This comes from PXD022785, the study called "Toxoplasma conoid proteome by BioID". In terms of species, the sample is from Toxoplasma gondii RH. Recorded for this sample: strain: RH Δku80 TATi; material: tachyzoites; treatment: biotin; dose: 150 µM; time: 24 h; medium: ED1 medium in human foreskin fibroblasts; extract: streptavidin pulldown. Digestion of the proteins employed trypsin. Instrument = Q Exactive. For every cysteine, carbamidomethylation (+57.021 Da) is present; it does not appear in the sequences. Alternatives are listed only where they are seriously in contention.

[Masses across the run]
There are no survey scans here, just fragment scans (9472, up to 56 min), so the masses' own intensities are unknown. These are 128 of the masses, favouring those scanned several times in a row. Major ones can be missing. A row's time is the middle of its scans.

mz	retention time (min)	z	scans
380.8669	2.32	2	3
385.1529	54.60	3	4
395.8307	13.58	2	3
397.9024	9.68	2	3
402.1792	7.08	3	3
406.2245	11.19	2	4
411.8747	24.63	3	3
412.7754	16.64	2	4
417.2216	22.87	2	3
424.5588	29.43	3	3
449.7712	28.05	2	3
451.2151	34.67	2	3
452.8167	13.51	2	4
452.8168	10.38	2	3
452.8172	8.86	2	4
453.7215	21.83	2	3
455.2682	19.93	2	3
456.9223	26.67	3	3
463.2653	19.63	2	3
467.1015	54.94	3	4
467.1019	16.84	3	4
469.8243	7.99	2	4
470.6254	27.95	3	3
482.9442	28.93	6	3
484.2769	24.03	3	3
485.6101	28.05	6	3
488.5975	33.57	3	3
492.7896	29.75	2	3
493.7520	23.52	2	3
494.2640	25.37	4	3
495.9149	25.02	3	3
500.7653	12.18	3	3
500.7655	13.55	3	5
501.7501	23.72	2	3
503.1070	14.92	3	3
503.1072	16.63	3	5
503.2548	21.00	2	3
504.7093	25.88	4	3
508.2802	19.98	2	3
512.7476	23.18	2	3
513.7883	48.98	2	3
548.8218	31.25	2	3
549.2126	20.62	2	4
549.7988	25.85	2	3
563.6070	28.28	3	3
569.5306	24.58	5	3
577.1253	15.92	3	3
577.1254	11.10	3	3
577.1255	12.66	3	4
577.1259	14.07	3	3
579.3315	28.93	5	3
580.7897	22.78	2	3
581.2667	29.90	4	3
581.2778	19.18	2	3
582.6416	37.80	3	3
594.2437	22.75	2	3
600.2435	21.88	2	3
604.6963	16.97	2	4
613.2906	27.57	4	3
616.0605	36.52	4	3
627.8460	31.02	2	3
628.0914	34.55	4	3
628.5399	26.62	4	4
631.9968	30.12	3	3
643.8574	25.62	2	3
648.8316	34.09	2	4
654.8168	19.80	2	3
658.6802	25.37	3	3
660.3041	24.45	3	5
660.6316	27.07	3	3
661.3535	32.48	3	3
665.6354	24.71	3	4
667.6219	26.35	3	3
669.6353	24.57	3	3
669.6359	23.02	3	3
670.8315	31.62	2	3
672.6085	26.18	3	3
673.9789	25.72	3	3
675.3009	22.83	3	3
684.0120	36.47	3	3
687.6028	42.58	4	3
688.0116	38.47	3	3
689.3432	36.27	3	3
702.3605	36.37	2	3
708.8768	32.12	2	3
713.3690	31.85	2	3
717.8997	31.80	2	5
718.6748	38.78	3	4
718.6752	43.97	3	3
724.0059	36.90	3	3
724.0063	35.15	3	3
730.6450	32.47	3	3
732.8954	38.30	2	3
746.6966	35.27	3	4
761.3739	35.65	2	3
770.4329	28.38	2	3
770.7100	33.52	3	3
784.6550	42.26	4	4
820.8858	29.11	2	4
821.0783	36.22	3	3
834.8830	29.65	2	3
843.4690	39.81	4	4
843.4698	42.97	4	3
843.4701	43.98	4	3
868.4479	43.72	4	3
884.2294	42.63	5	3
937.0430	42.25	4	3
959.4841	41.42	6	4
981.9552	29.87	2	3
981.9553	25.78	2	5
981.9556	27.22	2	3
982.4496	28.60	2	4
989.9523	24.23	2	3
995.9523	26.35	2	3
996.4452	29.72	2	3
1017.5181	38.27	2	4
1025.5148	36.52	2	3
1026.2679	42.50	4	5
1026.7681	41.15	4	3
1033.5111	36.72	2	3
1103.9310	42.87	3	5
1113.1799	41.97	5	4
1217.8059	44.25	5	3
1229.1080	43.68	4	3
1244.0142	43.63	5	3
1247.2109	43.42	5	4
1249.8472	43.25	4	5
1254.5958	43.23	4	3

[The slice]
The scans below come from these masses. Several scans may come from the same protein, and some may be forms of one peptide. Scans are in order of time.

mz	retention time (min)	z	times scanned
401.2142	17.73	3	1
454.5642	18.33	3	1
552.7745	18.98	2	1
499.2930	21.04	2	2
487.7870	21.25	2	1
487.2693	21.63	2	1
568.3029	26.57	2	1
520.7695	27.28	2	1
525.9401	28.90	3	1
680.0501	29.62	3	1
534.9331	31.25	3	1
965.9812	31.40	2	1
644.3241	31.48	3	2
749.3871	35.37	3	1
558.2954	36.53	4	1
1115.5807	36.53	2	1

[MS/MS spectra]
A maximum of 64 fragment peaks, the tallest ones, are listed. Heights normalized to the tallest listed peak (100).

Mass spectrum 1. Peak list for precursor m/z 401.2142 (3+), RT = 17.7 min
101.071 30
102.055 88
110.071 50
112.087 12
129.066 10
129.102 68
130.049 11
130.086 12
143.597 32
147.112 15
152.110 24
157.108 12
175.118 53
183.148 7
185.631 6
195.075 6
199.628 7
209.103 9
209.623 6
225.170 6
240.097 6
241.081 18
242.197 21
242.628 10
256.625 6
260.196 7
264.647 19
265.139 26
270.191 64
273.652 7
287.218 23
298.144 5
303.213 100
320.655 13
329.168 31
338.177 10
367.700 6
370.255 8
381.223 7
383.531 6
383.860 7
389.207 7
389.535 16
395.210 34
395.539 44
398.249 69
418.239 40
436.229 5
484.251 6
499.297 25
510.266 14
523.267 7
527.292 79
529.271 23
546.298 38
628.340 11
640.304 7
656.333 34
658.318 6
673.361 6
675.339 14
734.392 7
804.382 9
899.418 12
Putative peptide: RIQEEQDKR (very strong)
Ions assigned:
y2	303.213
imm E	102.055
b4	527.292
b3	398.249
b2	270.191
y1	175.118
p-NH3+++	395.539
y3	418.239
y4	546.298
b5	656.333
p-H2O+++	395.210
y2-NH3++	143.597
y5-H2O++	329.168
imm Q	101.071
y4-NH3++	265.139
a4	499.297
y2++	152.110
y4-NH3	529.271
a2	242.197
y4-H2O++	264.647
y5	675.339
b4-NH3	510.266
imm R-NH3	112.087
b7	899.418
y1-H2O	157.108
a5	628.340
y5++	338.177
y6	804.382
a3	370.255
b3++	199.628
b3-NH3	381.223
y8++	523.267
y4++	273.652
y3++	209.623
y5-NH3	658.318

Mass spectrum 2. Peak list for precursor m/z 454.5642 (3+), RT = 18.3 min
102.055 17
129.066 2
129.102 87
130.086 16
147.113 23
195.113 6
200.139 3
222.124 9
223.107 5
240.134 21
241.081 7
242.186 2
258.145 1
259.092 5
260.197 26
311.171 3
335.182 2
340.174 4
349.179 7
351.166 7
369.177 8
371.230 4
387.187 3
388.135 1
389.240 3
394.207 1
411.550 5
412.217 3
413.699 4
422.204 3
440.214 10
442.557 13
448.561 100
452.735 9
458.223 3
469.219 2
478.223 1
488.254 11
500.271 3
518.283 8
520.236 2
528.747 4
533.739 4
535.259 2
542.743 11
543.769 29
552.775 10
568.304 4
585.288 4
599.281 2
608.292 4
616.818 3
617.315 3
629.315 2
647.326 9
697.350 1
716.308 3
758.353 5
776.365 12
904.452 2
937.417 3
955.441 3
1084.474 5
Putative peptide: EKEAKEEEELK (very strong)
Ions assigned:
p-H2O+++	448.561
y1-H2O	129.102
y9-H2O++	543.769
y2	260.197
y1	147.113
b2-H2O	240.134
a1	102.055
y1-NH3	130.086
y6	776.365
y8++	488.254
b9-H2O++	542.743
b4-H2O	440.214
y9++	552.775
y7++	452.735
y5	647.326
b3-H2O	369.177
y4	518.283
b6-H2O++	349.179
internal EE-H2O	241.081
internal EE	259.092
b9-H2O	1084.474
y10+++	411.550
y6-H2O	758.353
b10++	608.292
y3-H2O	371.230
b7-H2O++	413.699
b5-H2O	568.304
y3	389.240
y10++ isotope	617.315
internal AK	200.139
b4	458.223
b3	387.187
y4-H2O	500.271
y10++	616.818
b8-H2O	955.441
y2-H2O	242.186
b10-H2O++	599.281
y5-H2O	629.315
b6-H2O	697.350
b8-H2O++	478.223
internal EEE	388.135
b2	258.145

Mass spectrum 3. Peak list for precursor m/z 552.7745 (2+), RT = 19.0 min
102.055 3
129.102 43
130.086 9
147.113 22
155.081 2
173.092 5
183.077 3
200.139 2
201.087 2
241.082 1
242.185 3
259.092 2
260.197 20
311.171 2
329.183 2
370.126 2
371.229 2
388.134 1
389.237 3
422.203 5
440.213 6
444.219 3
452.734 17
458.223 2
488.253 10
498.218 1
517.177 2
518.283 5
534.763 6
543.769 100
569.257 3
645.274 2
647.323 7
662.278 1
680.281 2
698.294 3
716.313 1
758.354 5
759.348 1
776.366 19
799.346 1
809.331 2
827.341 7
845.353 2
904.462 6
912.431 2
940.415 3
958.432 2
Relative to scan 2, this peptide measures about 257.14 Da lighter. Recurring here: scan 2's y1, y2, y3, y4, y5, y6, y7++ and y8++. Shifted by that mass: scan 2's b4 to 201.087 (b2 here).
Putative peptide: EAKEEEELK (very strong)
Ions assigned:
p-H2O++	543.769
y1-H2O	129.102
y1	147.113
y2	260.197
y6	776.366
y7++	452.734
y8++	488.253
y1-NH3	130.086
y5	647.323
b7-H2O	827.341
y7	904.462
b4-H2O	440.213
a2	173.092
y6-H2O	758.354
y4	518.283
b2-H2O	183.077
y7-NH3++	444.219
y3	389.237
b5-H2O	569.257
a1	102.055
b8-H2O	940.415
b6-H2O	698.294
y2-H2O	242.185
b7	845.353
b3-H2O	311.171
y3-H2O	371.229
internal AK	200.139
b8	958.432
b4	458.223
internal EEE-H2O	370.126
internal EE	259.092
b3	329.183
internal EEEE	517.177
b2	201.087
internal EEE	388.134
internal EE-H2O	241.082
b6	716.313
y6-NH3	759.348

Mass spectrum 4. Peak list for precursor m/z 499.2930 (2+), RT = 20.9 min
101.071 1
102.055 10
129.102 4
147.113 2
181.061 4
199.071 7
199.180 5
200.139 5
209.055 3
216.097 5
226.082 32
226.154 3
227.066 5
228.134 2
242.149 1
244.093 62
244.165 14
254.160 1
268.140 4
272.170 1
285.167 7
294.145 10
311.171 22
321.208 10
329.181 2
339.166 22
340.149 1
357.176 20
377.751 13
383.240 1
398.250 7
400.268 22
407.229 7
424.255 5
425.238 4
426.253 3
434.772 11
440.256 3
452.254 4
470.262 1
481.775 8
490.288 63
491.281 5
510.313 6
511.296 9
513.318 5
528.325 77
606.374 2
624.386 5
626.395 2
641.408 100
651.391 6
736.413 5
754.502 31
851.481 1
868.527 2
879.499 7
Putative peptide: ENIIQRPK (very strong)
Ions assigned:
y5	641.408
y4	528.325
p-H2O++	490.288
b2	244.093
b2-H2O	226.082
y6	754.502
y3	400.268
b3-H2O	339.166
b3	357.176
y2	244.165
y6++	377.751
y7++	434.772
y5++	321.208
a1	102.055
y4-NH3	511.296
internal QR	285.167
internal IQR	398.250
y4-H2O	510.313
a2	216.097
internal NI-CO	200.139
b6-H2O	736.413
y5-NH3	624.386
b2-NH3	227.066
b4-H2O	452.254
y1-H2O	129.102
y7-NH3++	426.253
y2-H2O	226.154
y1	147.113
y7	868.527
a3	329.181
internal NI	228.134
imm Q	101.071
internal IQ	242.149
y3-NH3	383.240
b7	851.481
b3-NH3	340.149
b4	470.262
internal RP	254.160

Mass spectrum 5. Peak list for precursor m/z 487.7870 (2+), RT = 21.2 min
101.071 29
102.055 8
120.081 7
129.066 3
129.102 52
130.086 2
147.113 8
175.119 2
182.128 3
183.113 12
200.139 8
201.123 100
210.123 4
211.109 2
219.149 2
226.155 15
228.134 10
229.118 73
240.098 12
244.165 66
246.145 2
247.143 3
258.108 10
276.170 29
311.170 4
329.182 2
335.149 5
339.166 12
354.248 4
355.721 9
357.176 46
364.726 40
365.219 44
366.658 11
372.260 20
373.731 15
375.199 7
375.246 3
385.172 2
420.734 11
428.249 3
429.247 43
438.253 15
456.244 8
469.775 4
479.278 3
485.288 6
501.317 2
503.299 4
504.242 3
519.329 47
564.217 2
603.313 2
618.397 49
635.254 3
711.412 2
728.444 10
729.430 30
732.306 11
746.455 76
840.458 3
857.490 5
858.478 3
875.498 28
Putative peptide: VEQVFKPK (very strong)
Ions assigned:
a2	201.123
y6	746.455
b2	229.118
y2	244.165
y1-H2O	129.102
y5	618.397
y4	519.329
b3	357.176
y6-NH3++	365.219
y7-H2O++	429.247
y6-NH3	729.430
imm Q	101.071
internal FK	276.170
y7	875.498
y3	372.260
y6++	373.731
y2-H2O	226.155
y7++	438.253
b3-H2O	339.166
internal EQ-H2O	240.098
internal QV	228.134
internal EQ	258.108
internal QV-CO	200.139
b4	456.244
imm E	102.055
y1	147.113
imm F	120.081
internal QVF	375.199
y7-H2O	857.490
y3-H2O	354.248
internal QVFK	503.299
y7-NH3	858.478
a4	428.249
p-NH3++	479.278
internal EQVF	504.242
internal VF	247.143
b5	603.313
y4-H2O	501.317
internal VF-CO	219.149
b2-H2O	211.109
y1-NH3	130.086
a3	329.182

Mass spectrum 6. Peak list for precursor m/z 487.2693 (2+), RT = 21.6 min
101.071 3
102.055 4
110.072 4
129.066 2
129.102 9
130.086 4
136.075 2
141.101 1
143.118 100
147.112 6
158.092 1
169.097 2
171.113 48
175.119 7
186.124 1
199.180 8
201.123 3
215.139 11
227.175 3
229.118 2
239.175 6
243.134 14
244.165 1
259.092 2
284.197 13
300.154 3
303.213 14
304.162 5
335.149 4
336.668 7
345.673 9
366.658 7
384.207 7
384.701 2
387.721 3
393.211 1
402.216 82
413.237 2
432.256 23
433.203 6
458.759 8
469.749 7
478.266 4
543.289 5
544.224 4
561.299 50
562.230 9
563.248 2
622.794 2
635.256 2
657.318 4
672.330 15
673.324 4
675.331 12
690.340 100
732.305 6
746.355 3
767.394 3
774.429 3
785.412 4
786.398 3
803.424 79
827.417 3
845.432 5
Putative peptide: GLLEEERK (very strong)
Ions assigned:
a2	143.118
y5	690.340
y6++	402.216
y6	803.424
y4	561.299
b2	171.113
y3	432.256
y5-H2O	672.330
internal LE	243.134
y2	303.213
b3	284.197
internal LE-CO	215.139
y1-H2O	129.102
y5++	345.673
y7++	458.759
internal LL-CO	199.180
y5-H2O++	336.668
y1	147.112
y4-H2O	543.289
imm E	102.055
y6-H2O	785.412
y1-NH3	130.086
p-H2O++	478.266
internal LL	227.175
b7	827.417
y6-NH3	786.398
internal EE	259.092
b4	413.237
y6-H2O++	393.211

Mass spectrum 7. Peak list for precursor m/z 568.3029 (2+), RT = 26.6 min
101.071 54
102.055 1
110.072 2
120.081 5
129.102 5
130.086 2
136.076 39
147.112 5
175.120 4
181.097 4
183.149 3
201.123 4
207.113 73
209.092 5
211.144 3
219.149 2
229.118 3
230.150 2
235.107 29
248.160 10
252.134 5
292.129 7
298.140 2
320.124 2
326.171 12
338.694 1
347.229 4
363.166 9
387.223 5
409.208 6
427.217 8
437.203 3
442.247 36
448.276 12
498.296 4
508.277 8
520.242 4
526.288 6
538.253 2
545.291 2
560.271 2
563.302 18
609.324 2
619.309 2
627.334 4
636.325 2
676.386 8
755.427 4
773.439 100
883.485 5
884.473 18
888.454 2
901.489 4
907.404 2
Putative peptide: AYQPIDTVTK (very strong)
Ions assigned:
y7	773.439
a2	207.113
imm Q	101.071
imm Y	136.076
y8-H2O++	442.247
b2	235.107
y5	563.302
y8-NH3	884.473
y4	448.276
internal PID	326.171
y2	248.160
b3	363.166
internal PIDT	427.217
y6	676.386
internal YQ	292.129
internal PIDTV	526.288
y1-H2O	129.102
y7++	387.223
y8-H2O	883.485
y1	147.112
internal TV	201.123
y7-H2O	755.427
y3	347.229
y8	901.489
internal PIDTVT	627.334
internal PI-CO	183.149
internal ID	229.118
internal PI	211.144
y5-H2O	545.291
y2-H2O	230.150
y1-NH3	130.086
y6++	338.694

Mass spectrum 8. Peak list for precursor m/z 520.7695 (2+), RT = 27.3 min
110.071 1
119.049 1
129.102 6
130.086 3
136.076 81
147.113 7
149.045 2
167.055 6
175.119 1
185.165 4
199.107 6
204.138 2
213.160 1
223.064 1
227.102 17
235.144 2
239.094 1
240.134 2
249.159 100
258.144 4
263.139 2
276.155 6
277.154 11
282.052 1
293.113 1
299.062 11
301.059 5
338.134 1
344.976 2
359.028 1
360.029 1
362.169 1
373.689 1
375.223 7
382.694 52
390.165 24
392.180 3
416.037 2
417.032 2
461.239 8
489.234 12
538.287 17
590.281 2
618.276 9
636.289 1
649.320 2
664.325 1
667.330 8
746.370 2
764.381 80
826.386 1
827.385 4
Putative peptide: YIPEYVEK (very strong)
Ions assigned:
a2	249.159
imm Y	136.076
y6	764.381
y6++	382.694
internal PEY	390.165
internal PE	227.102
y4	538.287
internal PEYV	489.234
b2	277.154
internal PEYVE	618.276
y5	667.330
y3	375.223
y1	147.113
internal PE-CO	199.107
y2	276.155
y1-H2O	129.102
y2-H2O	258.144
y1-NH3	130.086
internal EYV	392.180
internal YV	263.139
y6-H2O	746.370
internal YV-CO	235.144
y5-H2O	649.320
y6-H2O++	373.689
internal EY	293.113

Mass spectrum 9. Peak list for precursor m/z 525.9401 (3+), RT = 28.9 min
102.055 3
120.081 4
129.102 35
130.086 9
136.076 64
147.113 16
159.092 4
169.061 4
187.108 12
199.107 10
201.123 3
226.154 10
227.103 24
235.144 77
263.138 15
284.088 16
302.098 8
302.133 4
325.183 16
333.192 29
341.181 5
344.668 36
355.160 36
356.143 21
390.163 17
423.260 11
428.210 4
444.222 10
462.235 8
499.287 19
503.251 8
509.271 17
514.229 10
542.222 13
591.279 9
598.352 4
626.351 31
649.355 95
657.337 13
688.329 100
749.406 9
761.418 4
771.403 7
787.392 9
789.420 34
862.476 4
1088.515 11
Putative peptide: YVPKDSVVPEEWK (very strong)
Ions assigned:
y5	688.329
a2	235.144
imm Y	136.076
y5++	344.668
y1-H2O	129.102
b7	789.420
internal PKDSVV	626.351
y2	333.192
internal PE	227.103
internal PEE	356.143
y1	147.113
b2	263.138
internal PEEW	542.222
y11++	657.337
internal SV	187.108
y9	1088.515
internal PE-CO	199.107
y3-H2O	444.222
internal PK	226.154
y1-NH3	130.086
y4	591.279
y6	787.392
y3	462.235
b7-H2O	771.403
internal PKD	341.181
internal DSV	302.133
imm W	159.092
a7	761.418
internal PKDS	428.210
imm E	102.055

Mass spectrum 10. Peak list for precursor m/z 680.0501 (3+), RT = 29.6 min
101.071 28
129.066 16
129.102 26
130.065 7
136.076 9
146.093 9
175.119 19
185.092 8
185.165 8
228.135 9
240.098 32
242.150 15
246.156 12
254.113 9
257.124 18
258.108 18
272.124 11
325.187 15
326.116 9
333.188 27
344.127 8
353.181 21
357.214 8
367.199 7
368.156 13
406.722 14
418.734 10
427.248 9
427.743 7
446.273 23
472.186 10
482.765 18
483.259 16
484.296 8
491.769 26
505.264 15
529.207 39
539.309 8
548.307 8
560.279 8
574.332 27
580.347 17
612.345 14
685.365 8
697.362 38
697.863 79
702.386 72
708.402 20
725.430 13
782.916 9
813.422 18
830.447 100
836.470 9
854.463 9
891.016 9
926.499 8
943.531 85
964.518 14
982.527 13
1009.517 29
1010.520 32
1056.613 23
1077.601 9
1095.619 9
Putative peptide: EQIKVQQQIIQQQLSAR (very strong)
Ions assigned:
y7	830.447
y8	943.531
y6	702.386
b2-H2O	240.098
imm Q	101.071
y5	574.332
y3	333.188
b8++	491.769
y4	446.273
y9	1056.613
b3-H2O	353.181
b6-H2O	708.402
y1	175.119
y7-NH3	813.422
b8-H2O++	482.765
b2	258.108
internal QQ	257.124
b5-H2O	580.347
b8-NH3++	483.259
internal QI	242.150
y7-H2O++	406.722
b8-H2O	964.518
b8	982.527
y2	246.156
b7-H2O++	418.734
internal VQ	228.135
b9	1095.619
b7-H2O	836.470
y15++	891.016
b9-H2O	1077.601
b7	854.463
b9++	548.307
y6-NH3	685.365
y8-NH3	926.499
b9-H2O++	539.309
b7++	427.743

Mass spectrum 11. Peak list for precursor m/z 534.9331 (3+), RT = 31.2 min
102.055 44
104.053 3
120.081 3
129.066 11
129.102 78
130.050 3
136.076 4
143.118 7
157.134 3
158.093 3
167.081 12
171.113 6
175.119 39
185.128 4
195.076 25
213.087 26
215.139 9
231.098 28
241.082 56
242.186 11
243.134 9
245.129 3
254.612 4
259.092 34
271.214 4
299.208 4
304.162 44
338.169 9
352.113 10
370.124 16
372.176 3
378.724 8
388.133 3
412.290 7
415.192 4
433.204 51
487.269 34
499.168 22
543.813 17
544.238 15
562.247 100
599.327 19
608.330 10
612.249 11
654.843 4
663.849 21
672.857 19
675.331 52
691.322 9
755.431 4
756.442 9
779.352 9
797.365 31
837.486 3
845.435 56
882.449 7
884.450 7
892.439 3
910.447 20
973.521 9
Putative peptide: EEEELKGLLEEER (very strong)
Ions assigned:
y4	562.247
b2-H2O	241.082
y7	845.435
y5	675.331
y3	433.204
y2	304.162
a1	102.055
y1	175.119
y8++	487.269
b2	259.092
b7-H2O	797.365
a2	231.098
b4-H2O	499.168
y11-H2O++	663.849
b8-H2O	910.447
y11++	672.857
y10-H2O++	599.327
y9++	543.813
b3-H2O	370.124
y4-H2O	544.238
internal LK	242.186
b5-H2O	612.249
y10++	608.330
internal EL-CO	215.139
y5++	338.169
internal EL	243.134
internal LKGL	412.290
internal GL-CO	143.118
internal GL	171.113
y3-H2O	415.192
internal LKG	299.208
internal EEL	372.176
y1-NH3	158.093
b3	388.133

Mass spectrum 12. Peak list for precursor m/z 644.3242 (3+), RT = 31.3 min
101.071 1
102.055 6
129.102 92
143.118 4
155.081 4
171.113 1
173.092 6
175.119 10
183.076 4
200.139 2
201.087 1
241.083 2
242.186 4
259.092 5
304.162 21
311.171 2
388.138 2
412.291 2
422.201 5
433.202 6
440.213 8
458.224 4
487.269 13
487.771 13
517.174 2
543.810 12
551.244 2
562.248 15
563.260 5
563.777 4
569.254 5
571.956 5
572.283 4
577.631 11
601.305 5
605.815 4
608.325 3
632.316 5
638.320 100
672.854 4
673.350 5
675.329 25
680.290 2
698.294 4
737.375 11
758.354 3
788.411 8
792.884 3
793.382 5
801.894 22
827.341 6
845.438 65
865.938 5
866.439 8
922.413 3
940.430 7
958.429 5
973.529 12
Relative to scan 11, this peptide measures about 328.17 Da heavier. The peaks in common include scan 11's y3, y4, y5, y7, y8++, y9++, y10++ and y11++.
Putative peptide: EAKEEEELKGLLEEER (very strong)
Ions assigned:
p-H2O+++	638.320
y7	845.438
y5	675.329
y13++	801.894
y2	304.162
y4	562.248
y8++ isotope	487.771
y8++	487.269
y8	973.529
y9++	543.810
y12++	737.375
y14+++	577.631
y1	175.119
y6	788.411
y14++ isotope	866.439
b4-H2O	440.213
b8-H2O	940.430
a1	102.055
b7-H2O	827.341
y3	433.202
a2	173.092
b8	958.429
y13-NH3++	793.382
y15+++	601.305
b5-H2O	569.254
y14++	865.938
y11++ isotope	673.350
internal EE	259.092
internal LK	242.186
b4	458.224
internal GL-CO	143.118
b6-H2O	698.294
y11++	672.854
b2-H2O	183.076
b10++	572.283
y10++	608.325
y13-H2O++	792.884
b3-H2O	311.171
internal AK	200.139
internal EE-H2O	241.083
internal LKGL	412.291
internal EEEE	517.174
internal EEE	388.138
b2	201.087
internal GL	171.113

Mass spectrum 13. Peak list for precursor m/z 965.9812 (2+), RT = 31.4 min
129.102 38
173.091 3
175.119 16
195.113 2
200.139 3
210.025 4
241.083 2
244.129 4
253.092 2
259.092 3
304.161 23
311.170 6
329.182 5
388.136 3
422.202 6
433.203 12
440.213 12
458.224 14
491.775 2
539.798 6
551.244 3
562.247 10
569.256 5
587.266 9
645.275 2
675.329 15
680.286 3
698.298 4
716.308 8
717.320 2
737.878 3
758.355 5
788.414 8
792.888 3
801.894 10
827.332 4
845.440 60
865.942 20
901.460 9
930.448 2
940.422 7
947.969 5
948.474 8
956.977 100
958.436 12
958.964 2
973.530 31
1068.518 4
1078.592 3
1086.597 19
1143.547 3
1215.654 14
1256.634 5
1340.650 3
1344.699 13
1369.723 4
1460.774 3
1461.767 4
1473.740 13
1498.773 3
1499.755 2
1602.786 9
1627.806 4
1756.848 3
The same neutral mass as scan 12, in a different charge state and at about the same time. Shared peaks include that scan's y3, y4, y5, y6, y7, y8, y13++ and y14++.
Putative peptide: EAKEEEELKGLLEEER (very strong)
Ions assigned:
p-H2O++	956.977
y7	845.440
y8	973.530
y2	304.161
y14++	865.942
y1	175.119
y5	675.329
y10	1215.654
b4	458.224
y11	1344.699
y12	1473.740
y3	433.203
b4-H2O	440.213
b8	958.436
y13++	801.894
y4	562.247
y15++	901.460
y13	1602.786
b5	587.266
y6	788.414
b6	716.308
b8-H2O	940.422
b3-H2O	311.170
b5-H2O	569.256
b3	329.182
b11	1256.634
b14	1627.806
b6-H2O	698.298
b12	1369.723
b9-H2O	1068.518
a2	173.091
y13-H2O++	792.888
internal EE	259.092
internal EEE	388.136
b13	1498.773
b15	1756.848
internal AK	200.139
b10	1143.547
internal EE-H2O	241.083

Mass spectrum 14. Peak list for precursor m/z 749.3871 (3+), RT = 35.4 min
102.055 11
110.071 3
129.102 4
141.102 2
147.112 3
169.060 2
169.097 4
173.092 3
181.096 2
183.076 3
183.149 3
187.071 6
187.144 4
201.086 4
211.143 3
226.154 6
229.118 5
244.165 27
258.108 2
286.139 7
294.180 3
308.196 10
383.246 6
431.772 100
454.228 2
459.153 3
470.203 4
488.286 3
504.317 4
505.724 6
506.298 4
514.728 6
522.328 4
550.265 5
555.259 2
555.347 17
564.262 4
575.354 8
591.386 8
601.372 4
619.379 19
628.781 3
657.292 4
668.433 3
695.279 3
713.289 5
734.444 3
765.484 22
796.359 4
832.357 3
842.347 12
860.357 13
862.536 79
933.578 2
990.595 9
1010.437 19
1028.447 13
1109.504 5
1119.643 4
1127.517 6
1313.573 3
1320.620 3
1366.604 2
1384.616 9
Putative peptide: EAEM[Oxidation]VHFPAVEGAPPLPTIPK (very strong)
Ions assigned:
y8++	431.772
y8	862.536
y2	244.165
y7	765.484
internal PPLPTI	619.379
b9-H2O	1010.437
y5	555.347
b7	860.357
b9	1028.447
b7-H2O	842.347
a1	102.055
internal PPL	308.196
y10	990.595
b13	1384.616
internal VEG	286.139
y7++	383.246
b9-H2O++	505.724
b10	1127.517
b9++	514.728
internal EG	187.071
y2-H2O	226.154
b10-H2O	1109.504
internal VE	229.118
b6	713.289
y11	1119.643
b8-H2O++	470.203
b12++	657.292
y1-H2O	129.102
b10++	564.262
b2	201.086
internal PA	169.097
internal PLPTI	522.328
b7-CH4SO	796.359
internal PPLPT	506.298
b6-H2O	695.279
b4-H2O	459.153
b13-CH4SO	1320.620
internal PL-CO	183.149
internal PL	211.143
a2	173.092
y6	668.433
y1	147.112
b12	1313.573
b11++	628.781
b2-H2O	183.076
imm H	110.071
y9	933.578
b10-H2O++	555.259
internal EG-H2O	169.060
b13-H2O	1366.604
internal PAVEG	454.228
internal PA-CO	141.102
internal EGA	258.108

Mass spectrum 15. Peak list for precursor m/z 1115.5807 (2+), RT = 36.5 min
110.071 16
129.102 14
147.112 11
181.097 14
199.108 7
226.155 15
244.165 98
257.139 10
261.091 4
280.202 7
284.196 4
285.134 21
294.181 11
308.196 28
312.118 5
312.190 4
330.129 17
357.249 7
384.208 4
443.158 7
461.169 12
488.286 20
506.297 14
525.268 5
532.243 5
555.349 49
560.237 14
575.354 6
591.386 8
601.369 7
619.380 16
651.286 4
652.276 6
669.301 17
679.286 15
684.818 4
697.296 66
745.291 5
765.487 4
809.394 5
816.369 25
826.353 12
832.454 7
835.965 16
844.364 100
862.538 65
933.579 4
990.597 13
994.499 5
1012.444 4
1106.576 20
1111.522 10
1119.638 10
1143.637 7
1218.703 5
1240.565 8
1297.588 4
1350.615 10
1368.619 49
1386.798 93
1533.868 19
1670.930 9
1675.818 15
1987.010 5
Against scan 14, this peptide measures about 15.99 Da lighter. Shared peaks include that scan's y1, y2, y5, y7, y8, y9, y10 and y11. Shifted by that mass: scan 14's b6 to 697.296, b7 to 844.364, b10 to 1111.522, b12 to 1297.588, b13 to 1368.619.
Putative peptide: EAEMVHFPAVEGAPPLPTIPK (very strong)
Ions assigned:
b7	844.364
y2	244.165
y14	1386.798
b6	697.296
y8	862.538
y5	555.349
b13	1368.619
internal PPL	308.196
a7	816.369
internal HF	285.134
p-H2O++	1106.576
y15	1533.868
b3	330.129
a6	669.301
y16++	835.965
imm H	110.071
internal PPLPTI	619.380
y2-H2O	226.155
b16	1675.818
b6-H2O	679.286
internal PPLPT	506.297
b5	560.237
internal PT-H2O	181.097
y1-H2O	129.102
y10	990.597
b7-H2O	826.353
b4	461.169
y1	147.112
internal LPT-H2O	294.181
b13-H2O	1350.615
b10	1111.522
internal HF-CO	257.139
y11	1119.638
y16	1670.930
b11	1240.565
y3	357.249
internal PT	199.108
b4-H2O	443.158
b3-H2O	312.118
b19	1987.010
internal PAVEGA	525.268
y12	1218.703
a5	532.243
internal LPT	312.190
y9	933.579
internal EM	261.091
b12	1297.588
y7	765.487
b13++	684.818

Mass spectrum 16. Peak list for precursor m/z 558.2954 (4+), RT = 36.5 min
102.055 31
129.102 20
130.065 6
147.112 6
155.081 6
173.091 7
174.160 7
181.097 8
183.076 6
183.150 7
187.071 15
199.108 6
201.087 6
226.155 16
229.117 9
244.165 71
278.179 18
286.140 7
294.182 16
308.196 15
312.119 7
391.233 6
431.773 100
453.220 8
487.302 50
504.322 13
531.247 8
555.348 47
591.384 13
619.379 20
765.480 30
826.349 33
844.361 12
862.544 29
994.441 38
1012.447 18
The same neutral mass as scan 15, in a different charge state and at about the same time. Shared peaks include that scan's b7, y1, y2, y5, y7 and y8.
Putative peptide: EAEMVHFPAVEGAPPLPTIPK (strong)
Ions assigned:
y8++	431.773
y2	244.165
y5	555.348
b9-H2O	994.441
b7-H2O	826.349
a1	102.055
y7	765.480
y8	862.544
y1-H2O	129.102
internal PPLPTI	619.379
y5++	278.179
b9	1012.447
y2-H2O	226.155
internal EG	187.071
internal PPL	308.196
b7	844.361
internal VE	229.117
internal HFPA	453.220
internal PT-H2O	181.097
a2	173.091
b3-H2O	312.119
internal VEG	286.140
b2-H2O	183.076
y1	147.112
internal PT	199.108
b2	201.087

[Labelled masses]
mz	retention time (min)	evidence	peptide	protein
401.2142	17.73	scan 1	RIQEEQDKR	Alveolin domain containing intermediate filament IMC1 (A0A0F7V263)
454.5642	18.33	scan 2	EKEAKEEEELK	Alveolin domain containing intermediate filament IMC1 (A0A0F7V263)
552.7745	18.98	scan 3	EAKEEEELK	Alveolin domain containing intermediate filament IMC1 (A0A0F7V263)
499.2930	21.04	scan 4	ENIIQRPK	Alveolin domain containing intermediate filament IMC1 (A0A0F7V263)
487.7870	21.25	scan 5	VEQVFKPK	Alveolin domain containing intermediate filament IMC1 (A0A0F7V263)
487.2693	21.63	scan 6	GLLEEERK	Alveolin domain containing intermediate filament IMC1 (A0A0F7V263)
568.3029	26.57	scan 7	AYQPIDTVTK	Alveolin domain containing intermediate filament IMC1 (A0A0F7V263)
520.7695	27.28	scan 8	YIPEYVEK	Alveolin domain containing intermediate filament IMC1 (A0A0F7V263)
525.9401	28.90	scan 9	YVPKDSVVPEEWK	Alveolin domain containing intermediate filament IMC1 (A0A0F7V263)
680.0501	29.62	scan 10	EQIKVQQQIIQQQLSAR	Alveolin domain containing intermediate filament IMC1 (A0A0F7V263)
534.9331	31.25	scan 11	EEEELKGLLEEER	Alveolin domain containing intermediate filament IMC1 (A0A0F7V263)
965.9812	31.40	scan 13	EAKEEEELKGLLEEER	Alveolin domain containing intermediate filament IMC1 (A0A0F7V263)
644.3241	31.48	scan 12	EAKEEEELKGLLEEER	Alveolin domain containing intermediate filament IMC1 (A0A0F7V263)
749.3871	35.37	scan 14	EAEM[Oxidation]VHFPAVEGAPPLPTIPK	Alveolin domain containing intermediate filament IMC1 (A0A0F7V263)
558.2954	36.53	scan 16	EAEMVHFPAVEGAPPLPTIPK	Alveolin domain containing intermediate filament IMC1 (A0A0F7V263)
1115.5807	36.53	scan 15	EAEMVHFPAVEGAPPLPTIPK	Alveolin domain containing intermediate filament IMC1 (A0A0F7V263)

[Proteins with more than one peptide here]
- Scans 1, 2, 3, 4, 5, 6, 7, 8, 9, 10, 11, 12, 13, 14, 15 and 16: 13 peptides of Alveolin domain containing intermediate filament IMC1 (BN1205_024030, A0A0F7V263). These scans cover residues 96-105, 134-141, 174-181, 214-235, 241-259, 267-283 and 295-323 of its 609 residues.